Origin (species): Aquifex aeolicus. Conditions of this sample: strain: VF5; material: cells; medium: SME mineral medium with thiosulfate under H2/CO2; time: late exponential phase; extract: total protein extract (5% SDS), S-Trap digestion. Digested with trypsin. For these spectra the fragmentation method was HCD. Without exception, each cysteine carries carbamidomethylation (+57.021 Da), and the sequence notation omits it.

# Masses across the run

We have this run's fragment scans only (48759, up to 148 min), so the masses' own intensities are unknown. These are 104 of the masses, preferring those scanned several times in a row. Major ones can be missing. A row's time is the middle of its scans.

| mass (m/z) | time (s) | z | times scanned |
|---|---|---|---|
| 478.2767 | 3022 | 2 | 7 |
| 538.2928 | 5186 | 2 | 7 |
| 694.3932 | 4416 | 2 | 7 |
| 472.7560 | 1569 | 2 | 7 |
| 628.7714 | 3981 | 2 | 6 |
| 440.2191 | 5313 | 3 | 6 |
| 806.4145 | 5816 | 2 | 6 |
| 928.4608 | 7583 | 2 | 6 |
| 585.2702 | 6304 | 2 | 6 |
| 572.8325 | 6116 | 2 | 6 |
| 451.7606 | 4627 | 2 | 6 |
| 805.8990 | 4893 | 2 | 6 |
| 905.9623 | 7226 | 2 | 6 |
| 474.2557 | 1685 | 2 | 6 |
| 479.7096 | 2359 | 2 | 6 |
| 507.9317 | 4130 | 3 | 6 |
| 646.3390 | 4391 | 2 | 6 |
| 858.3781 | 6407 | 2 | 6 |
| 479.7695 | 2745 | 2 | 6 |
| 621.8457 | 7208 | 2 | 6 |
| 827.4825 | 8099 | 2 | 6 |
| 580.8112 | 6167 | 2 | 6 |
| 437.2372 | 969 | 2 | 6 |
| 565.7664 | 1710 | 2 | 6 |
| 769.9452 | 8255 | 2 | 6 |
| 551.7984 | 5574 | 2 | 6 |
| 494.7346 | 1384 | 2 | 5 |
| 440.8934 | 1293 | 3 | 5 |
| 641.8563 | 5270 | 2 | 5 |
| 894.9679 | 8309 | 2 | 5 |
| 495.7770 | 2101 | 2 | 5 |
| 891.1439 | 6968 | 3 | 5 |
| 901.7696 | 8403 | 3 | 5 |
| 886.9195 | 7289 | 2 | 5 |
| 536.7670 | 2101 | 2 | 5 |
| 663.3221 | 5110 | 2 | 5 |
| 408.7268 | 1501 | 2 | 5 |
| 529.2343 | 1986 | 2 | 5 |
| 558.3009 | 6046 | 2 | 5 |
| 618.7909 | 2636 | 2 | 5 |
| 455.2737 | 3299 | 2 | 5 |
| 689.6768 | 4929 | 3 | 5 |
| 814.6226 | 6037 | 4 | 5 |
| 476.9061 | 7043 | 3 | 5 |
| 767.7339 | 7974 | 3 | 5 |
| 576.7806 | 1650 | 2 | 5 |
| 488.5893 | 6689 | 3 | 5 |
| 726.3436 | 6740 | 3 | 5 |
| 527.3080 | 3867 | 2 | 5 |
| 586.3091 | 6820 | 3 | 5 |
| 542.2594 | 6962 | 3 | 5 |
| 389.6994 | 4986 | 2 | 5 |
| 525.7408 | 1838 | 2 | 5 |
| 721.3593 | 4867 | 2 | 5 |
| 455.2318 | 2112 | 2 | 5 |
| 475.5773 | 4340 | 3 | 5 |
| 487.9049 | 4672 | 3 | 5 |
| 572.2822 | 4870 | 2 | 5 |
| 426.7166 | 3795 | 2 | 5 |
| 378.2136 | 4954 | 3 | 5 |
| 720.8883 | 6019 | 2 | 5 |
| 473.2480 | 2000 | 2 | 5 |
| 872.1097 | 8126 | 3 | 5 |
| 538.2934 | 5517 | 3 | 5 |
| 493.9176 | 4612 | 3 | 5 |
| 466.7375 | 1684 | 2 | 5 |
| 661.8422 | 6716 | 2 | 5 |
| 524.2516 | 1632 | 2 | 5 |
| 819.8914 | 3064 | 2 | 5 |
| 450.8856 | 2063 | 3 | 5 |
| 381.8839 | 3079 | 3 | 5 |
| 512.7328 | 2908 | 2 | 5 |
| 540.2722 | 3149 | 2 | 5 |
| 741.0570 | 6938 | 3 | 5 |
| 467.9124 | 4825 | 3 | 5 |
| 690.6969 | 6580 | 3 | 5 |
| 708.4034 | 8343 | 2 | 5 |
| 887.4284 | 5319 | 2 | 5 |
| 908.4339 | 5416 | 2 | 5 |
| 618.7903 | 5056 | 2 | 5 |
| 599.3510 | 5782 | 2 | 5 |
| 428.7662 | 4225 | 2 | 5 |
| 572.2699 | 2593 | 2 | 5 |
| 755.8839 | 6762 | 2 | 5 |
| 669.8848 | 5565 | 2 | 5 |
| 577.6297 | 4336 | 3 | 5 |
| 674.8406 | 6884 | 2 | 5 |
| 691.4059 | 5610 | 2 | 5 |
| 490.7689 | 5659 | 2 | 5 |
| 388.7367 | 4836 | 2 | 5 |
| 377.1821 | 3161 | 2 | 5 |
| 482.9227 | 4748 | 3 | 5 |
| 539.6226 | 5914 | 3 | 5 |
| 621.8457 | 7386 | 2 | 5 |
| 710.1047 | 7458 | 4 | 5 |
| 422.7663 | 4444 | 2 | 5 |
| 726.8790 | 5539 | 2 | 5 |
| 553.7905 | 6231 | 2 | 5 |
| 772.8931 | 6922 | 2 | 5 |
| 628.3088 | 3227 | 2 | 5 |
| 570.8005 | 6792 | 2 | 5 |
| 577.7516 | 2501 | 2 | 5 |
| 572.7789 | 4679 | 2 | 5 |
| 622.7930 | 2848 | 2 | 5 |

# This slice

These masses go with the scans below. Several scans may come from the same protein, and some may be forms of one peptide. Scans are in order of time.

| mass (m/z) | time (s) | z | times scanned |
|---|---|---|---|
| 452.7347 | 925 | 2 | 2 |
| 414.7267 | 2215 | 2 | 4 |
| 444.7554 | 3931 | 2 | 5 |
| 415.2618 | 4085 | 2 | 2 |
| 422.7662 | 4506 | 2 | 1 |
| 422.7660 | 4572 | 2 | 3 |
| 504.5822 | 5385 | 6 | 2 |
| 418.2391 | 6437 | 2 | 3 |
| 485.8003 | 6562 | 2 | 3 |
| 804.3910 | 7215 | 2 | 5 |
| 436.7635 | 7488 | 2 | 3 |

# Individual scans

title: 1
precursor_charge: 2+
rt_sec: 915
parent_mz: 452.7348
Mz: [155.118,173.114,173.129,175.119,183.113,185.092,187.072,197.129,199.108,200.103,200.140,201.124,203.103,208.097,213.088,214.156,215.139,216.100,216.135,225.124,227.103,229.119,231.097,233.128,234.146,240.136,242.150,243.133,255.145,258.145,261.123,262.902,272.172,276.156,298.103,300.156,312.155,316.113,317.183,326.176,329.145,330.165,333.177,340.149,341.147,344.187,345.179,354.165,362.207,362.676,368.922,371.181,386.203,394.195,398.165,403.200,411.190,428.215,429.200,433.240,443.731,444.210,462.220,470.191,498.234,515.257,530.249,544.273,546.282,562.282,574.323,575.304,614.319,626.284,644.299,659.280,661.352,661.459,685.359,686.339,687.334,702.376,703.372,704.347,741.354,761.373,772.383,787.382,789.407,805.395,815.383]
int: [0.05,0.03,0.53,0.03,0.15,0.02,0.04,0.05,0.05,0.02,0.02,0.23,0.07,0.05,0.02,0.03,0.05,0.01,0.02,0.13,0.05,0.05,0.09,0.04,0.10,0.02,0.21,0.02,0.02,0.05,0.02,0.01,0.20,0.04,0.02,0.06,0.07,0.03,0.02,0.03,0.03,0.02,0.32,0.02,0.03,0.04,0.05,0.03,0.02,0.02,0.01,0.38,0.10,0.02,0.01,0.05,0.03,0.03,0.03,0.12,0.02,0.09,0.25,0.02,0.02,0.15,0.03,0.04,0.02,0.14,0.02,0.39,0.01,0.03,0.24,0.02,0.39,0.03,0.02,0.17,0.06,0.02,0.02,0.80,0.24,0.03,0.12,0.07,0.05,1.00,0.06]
Peak assignments: 805.395: y7 | 704.347: y6 | 173.129: a2 | 575.304: y5 | 333.177: y3 | 462.220: y4 | 201.124: b2 | 686.339: y6-H2O | 183.113: b2-H2O | 225.124: int(EI-H2O) | 231.097: int(TE) | 444.210: y4-H2O | 787.382: y7-H2O | 203.103: int(TE-CO) | 312.155: b3-H2O | 300.156: int(IEG) | 215.139: int(EI-CO) | 403.200: y7^2 | 258.145: y2-H2O | 187.072: int(EG) | 276.156: y2 | 429.200: int(EIEG) | 316.113: int(EGE) | 243.133: int(EI) | 443.731: prec-H2O^2 | 330.165: b3 | 298.103: int(EGE-H2O) | 213.088: int(TE-H2O) | 394.195: y7-H2O^2
Top candidate: VTEIEGEK 0.99
Source protein: RNA-binding protein KhpA (khpA, O66524)
Probably co-isolated: LQVEAQSK [z=2] - 234.146: y2 | 242.150: b2 | 433.240: y4 | 562.282: y5 | 661.352: y6 | 789.407: y7

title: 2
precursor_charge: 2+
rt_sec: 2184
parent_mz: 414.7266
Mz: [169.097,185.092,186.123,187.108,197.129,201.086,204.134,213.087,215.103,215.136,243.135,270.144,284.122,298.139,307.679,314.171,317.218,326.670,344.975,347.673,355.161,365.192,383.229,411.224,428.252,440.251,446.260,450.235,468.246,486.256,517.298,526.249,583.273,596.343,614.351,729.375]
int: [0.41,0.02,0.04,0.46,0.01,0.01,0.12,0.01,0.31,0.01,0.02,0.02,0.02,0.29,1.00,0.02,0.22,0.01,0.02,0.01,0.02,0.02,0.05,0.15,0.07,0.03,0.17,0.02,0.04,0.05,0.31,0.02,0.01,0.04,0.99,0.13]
Peak assignments: 307.679: y6^2 | 614.351: y6 | 187.108: a2 | 169.097: int(PA) | 215.103: b2 | 517.298: y5 | 298.139: int(PAE) | 317.218: y3 | 446.260: y4 | 411.224: int(PAEL) | 729.375: y7 | 204.134: y2 | 428.252: y4-H2O | 468.246: int(PAELG) | 596.343: y6-H2O | 186.123: y2-H2O | 185.092: int(DP-CO) | 365.192: y7^2 | 284.122: int(DPA) | 314.171: int(AEL) | 243.135: int(EL) | 213.087: int(DP) | 201.086: int(AE)
Top candidate: VDPAELGK 0.99
Source protein: RNA-binding protein KhpA (khpA, O66524)

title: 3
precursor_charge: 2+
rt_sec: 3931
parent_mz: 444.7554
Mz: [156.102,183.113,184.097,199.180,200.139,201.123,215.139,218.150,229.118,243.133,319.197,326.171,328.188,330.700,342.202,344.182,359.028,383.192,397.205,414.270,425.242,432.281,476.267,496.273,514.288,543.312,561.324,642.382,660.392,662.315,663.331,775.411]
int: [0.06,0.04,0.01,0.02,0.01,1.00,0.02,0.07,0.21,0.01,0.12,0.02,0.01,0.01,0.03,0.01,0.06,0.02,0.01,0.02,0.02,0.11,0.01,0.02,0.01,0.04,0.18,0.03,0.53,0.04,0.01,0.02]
Peak assignments: 201.123: a2 | 660.392: y6 | 229.118: b2 | 561.324: y5 | 319.197: y3 | 432.281: y4 | 218.150: y2 | 543.312: y5-H2O | 342.202: int(IVE) | 642.382: y6-H2O | 326.171: int(ELT-H2O) | 414.270: y4-H2O | 215.139: int(LT) | 344.182: int(ELT) | 200.139: y2-H2O | 330.700: y6^2 | 328.188: b3 | 243.133: int(EL)
Top candidate: DIVELTAK 0.99
Source protein: RNA-binding protein KhpA (khpA, O66524)

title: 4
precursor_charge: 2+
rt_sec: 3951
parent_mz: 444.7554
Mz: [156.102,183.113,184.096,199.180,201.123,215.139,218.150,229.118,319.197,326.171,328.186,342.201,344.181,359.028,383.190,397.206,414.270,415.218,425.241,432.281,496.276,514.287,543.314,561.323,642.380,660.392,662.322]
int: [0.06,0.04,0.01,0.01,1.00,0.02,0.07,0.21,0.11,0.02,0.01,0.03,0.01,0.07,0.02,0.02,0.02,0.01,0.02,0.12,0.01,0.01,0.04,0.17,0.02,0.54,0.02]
Same precursor as scan 3 and at about the same time. Recurring here: scan 3's b2, b3, y2, y3, y4, y5 and y6.
Peak assignments: 201.123: a2 | 660.392: y6 | 229.118: b2 | 561.323: y5 | 432.281: y4 | 319.197: y3 | 218.150: y2 | 543.314: y5-H2O | 342.201: int(IVE) | 642.380: y6-H2O | 326.171: int(ELT-H2O) | 215.139: int(LT) | 414.270: y4-H2O | 328.186: b3 | 344.181: int(ELT) | 415.218: int(ELTA)
Top candidate: DIVELTAK 0.99
Source protein: RNA-binding protein KhpA (khpA, O66524)

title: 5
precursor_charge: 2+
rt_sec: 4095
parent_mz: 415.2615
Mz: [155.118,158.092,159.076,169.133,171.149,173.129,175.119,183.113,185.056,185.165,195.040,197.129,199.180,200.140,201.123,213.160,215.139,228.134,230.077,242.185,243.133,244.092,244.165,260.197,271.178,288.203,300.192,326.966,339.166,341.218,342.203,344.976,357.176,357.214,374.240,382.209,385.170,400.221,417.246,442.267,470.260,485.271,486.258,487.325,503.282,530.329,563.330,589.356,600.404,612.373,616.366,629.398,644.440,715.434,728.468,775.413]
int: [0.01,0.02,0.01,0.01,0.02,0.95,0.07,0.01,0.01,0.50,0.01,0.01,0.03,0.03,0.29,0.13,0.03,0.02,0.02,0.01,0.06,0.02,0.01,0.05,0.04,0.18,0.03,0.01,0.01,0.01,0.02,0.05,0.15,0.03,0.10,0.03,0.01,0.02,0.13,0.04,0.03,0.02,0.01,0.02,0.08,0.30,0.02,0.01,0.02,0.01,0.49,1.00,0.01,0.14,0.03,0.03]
Peak assignments: 629.398: y5 | 173.129: a2 | 185.165: int(VI-CO) | 530.329: y4 | 201.123: b2 | 288.203: y2 | 213.160: int(VI) | 417.246: y3 | 175.119: y1 | 243.133: int(IE) | 271.178: y2-NH3 | 300.192: b3 | 215.139: int(IE-CO) | 728.468: y6 | 342.203: int(VIE) | 158.092: y1-NH3 | 400.221: y3-NH3 | 183.113: b2-H2O | 612.373: y5-NH3
Top candidate: TVVIELR 0.99
Source protein: RNA-binding protein KhpA (khpA, O66524)

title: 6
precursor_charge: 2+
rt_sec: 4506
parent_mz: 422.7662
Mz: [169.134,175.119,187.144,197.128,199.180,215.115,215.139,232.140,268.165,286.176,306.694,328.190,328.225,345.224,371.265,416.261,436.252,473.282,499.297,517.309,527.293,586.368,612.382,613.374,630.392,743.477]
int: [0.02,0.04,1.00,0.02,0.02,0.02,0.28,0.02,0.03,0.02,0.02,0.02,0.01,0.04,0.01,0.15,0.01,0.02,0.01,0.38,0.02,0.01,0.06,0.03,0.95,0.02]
Peak assignments: 187.144: a2 | 630.392: y6 | 517.309: y5 | 215.139: b2 | 416.261: y4 | 612.382: y6-H2O | 175.119: y1 | 345.224: y3 | 268.165: int(LTA-H2O) | 232.140: y2 | 197.128: b2-H2O | 215.115: y2-NH3 | 743.477: y7 | 286.176: int(LTA) | 306.694: y6-H2O^2 | 328.225: b3 | 499.297: y5-H2O
Top candidate: TILTAIGR 0.99
Source protein: RNA-binding protein KhpA (khpA, O66524)

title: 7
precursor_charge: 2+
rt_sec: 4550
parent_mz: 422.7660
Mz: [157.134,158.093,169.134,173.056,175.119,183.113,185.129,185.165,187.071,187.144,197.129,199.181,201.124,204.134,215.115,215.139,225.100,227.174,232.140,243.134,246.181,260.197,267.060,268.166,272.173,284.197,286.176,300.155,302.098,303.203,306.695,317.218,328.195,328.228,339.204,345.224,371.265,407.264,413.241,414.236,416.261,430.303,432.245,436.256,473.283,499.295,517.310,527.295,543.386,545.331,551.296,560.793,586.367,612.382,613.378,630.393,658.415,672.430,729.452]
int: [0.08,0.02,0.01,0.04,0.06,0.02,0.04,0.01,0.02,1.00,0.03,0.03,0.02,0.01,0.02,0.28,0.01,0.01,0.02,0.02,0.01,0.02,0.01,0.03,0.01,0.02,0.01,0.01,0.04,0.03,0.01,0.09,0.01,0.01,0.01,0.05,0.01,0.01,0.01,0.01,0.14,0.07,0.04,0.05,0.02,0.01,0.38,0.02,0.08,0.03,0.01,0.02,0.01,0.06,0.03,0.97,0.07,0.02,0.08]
The same precursor as scan 6. Shared peaks include that scan's b2, y1, y2, y3, y4, y5 and y6.
Peak assignments: 187.144: a2 | 630.393: y6 | 517.310: y5 | 215.139: b2 | 416.261: y4 | 157.134: int(AI-CO) | 175.119: y1 | 612.382: y6-H2O | 345.224: y3 | 185.129: int(AI) | 268.166: int(LTA-H2O) | 199.181: int(IL-CO) | 197.129: b2-H2O | 232.140: y2 | 215.115: y2-NH3 | 158.093: y1-NH3 | 286.176: int(LTA) | 227.174: int(IL) | 306.695: y6-H2O^2 | 328.195: y3-NH3 | 499.295: y5-H2O
Top candidate: TILTAIGR 0.99
Source protein: RNA-binding protein KhpA (khpA, O66524)

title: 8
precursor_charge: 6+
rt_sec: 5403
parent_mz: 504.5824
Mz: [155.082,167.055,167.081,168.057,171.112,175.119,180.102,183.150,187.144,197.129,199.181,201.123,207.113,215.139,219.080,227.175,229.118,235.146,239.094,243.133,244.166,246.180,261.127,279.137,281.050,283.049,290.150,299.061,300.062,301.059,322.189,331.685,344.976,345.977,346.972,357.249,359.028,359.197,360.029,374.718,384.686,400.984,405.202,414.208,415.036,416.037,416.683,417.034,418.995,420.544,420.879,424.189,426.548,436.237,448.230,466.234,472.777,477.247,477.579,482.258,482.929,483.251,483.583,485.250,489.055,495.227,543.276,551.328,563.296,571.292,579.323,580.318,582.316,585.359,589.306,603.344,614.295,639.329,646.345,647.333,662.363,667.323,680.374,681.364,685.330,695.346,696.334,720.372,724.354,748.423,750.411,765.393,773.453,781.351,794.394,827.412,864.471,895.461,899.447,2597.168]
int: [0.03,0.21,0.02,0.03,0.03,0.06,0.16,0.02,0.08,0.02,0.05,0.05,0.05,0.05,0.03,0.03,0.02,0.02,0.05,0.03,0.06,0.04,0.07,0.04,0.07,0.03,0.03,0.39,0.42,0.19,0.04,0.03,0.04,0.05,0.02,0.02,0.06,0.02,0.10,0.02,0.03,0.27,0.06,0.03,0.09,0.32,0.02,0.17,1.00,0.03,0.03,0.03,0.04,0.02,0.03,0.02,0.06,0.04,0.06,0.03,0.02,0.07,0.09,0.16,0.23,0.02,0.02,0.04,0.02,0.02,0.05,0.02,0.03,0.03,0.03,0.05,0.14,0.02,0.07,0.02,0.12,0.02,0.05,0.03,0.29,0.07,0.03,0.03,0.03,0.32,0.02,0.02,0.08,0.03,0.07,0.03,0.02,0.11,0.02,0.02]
Peak assignments: -
Top candidate: unknown

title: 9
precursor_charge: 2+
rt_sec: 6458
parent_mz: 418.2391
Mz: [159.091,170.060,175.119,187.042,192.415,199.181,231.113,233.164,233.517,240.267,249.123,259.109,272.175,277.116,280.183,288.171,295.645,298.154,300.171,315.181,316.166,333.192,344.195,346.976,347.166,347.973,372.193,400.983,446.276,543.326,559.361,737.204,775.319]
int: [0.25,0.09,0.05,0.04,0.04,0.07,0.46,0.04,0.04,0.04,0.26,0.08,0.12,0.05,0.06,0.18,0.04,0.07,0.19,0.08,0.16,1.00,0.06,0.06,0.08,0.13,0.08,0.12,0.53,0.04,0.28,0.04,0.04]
Peak assignments: -
Top candidate: not identified

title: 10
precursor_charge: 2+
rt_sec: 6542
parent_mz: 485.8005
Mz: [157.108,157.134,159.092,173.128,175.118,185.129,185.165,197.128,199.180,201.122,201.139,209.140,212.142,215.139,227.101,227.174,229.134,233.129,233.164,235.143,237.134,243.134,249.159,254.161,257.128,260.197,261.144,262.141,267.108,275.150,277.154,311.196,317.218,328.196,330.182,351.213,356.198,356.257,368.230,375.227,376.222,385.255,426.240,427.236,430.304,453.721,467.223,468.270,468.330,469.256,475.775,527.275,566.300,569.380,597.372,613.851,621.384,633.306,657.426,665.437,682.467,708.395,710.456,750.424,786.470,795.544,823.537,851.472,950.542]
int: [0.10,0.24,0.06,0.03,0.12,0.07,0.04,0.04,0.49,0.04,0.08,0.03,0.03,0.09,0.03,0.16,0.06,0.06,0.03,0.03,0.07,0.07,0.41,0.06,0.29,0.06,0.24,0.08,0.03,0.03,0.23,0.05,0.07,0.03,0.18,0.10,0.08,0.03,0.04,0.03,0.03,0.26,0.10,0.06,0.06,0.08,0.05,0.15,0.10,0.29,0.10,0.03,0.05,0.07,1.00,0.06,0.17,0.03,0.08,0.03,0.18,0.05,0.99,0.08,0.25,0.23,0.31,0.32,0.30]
Peak assignments: 597.372: b5 | 710.456: b6 | 823.537: b7 | 261.144: y2 | 795.544: a7 | 468.330: b4 | 569.380: a5 | 243.134: y2-H2O
Top candidate: RVVLEILE 0.99
Source protein: RNA-binding protein KhpA (khpA, O66524)

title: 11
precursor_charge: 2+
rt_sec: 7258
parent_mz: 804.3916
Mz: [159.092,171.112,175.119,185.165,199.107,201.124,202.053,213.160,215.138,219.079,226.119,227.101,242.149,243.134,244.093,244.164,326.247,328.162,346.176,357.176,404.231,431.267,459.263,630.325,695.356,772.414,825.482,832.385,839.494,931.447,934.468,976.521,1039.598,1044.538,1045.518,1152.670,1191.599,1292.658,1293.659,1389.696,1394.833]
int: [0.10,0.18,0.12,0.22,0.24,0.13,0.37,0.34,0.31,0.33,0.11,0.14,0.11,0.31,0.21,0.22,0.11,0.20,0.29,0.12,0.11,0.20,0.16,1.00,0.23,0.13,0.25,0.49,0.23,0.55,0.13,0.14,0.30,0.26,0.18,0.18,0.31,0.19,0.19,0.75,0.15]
Peak assignments: -
Top candidate: unknown

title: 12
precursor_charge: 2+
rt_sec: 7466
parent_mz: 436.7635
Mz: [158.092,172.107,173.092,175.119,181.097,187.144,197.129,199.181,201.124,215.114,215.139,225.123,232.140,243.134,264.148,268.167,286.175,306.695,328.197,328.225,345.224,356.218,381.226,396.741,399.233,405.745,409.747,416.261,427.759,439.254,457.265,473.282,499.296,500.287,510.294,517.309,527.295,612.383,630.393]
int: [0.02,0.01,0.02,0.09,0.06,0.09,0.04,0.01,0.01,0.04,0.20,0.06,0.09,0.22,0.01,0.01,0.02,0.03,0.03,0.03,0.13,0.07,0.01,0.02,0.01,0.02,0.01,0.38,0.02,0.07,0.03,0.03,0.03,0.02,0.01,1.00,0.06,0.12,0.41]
Against scan 6, the neutral mass is about 27.99 Da heavier. Shared peaks include scan 6's y1, y2, y3, y4, y5 and y6. Moved by the same mass: scan 6's b2 to 243.134, b3 to 356.218.
Peak assignments: 517.309: y5 | 630.393: y6 | 416.261: y4 | 243.134: b2 | 215.139: a2 | 345.224: y3 | 612.383: y6-H2O | 232.140: y2 | 175.119: y1 | 439.254: b4-H2O | 356.218: b3 | 225.123: b2-H2O | 215.114: y2-NH3 | 306.695: y6-H2O^2 | 457.265: b4 | 328.197: y3-NH3 | 499.296: y5-H2O | 328.225: a3 | 173.092: int(TA) | 427.759: prec-H2O^2 | 158.092: y1-NH3 | 286.175: int(LTA) | 500.287: y5-NH3 | 399.233: y4-NH3 | 268.167: int(LTA-H2O) | 510.294: b5-H2O
Top candidate: [+27.9949]-TILTAIGR 0.90
Source protein: RNA-binding protein KhpA (khpA, O66524)

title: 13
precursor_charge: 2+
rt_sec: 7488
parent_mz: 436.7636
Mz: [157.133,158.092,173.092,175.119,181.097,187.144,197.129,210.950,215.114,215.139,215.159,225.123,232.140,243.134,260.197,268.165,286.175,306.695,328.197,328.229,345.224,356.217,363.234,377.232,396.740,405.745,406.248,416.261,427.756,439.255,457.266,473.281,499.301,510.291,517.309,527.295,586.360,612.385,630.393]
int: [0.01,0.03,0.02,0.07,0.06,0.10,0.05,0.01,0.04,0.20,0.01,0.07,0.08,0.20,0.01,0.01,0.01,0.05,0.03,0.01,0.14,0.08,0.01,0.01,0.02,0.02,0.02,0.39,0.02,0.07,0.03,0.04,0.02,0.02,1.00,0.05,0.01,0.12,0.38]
The same precursor as scan 12 and at about the same time. The peaks in common include that scan's b3, b4, y1, y2, y3, y4, y5 and y6.
Peak assignments: 517.309: y5 | 416.261: y4 | 630.393: y6 | 215.139: a2 | 243.134: b2 | 345.224: y3 | 612.385: y6-H2O | 356.217: b3 | 232.140: y2 | 439.255: b4-H2O | 175.119: y1 | 225.123: b2-H2O | 306.695: y6-H2O^2 | 215.114: y2-NH3 | 457.266: b4 | 158.092: y1-NH3 | 328.197: y3-NH3 | 510.291: b5-H2O | 173.092: int(TA) | 499.301: y5-H2O | 427.756: prec-H2O^2 | 286.175: int(LTA) | 268.165: int(LTA-H2O) | 363.234: y7-H2O^2
Top candidate: [+27.9949]-TILTAIGR 0.90
Source protein: RNA-binding protein KhpA (khpA, O66524)

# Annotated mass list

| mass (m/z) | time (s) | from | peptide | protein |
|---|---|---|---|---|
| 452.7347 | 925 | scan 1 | VTEIEGEK | khpA |
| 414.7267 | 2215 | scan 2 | VDPAELGK | khpA |
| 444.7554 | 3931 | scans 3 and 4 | DIVELTAK | khpA |
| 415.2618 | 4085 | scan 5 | TVVIELR | khpA |
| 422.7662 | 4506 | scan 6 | TILTAIGR | khpA |
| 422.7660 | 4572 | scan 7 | TILTAIGR | khpA |
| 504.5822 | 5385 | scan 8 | unknown | - |
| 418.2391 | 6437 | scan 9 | unknown | - |
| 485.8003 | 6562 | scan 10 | RVVLEILE | khpA |
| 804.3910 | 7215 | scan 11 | unknown | - |
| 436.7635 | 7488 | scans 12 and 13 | [+27.9949]-TILTAIGR | khpA |

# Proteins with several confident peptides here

- Scans 1, 2, 3, 4, 5, 6, 7, 10, 12 and 13: 6 peptides of RNA-binding protein KhpA (khpA, O66524). These scans cover residues 6-13, 24-46, 60-67 and 72-79 of its 79 residues.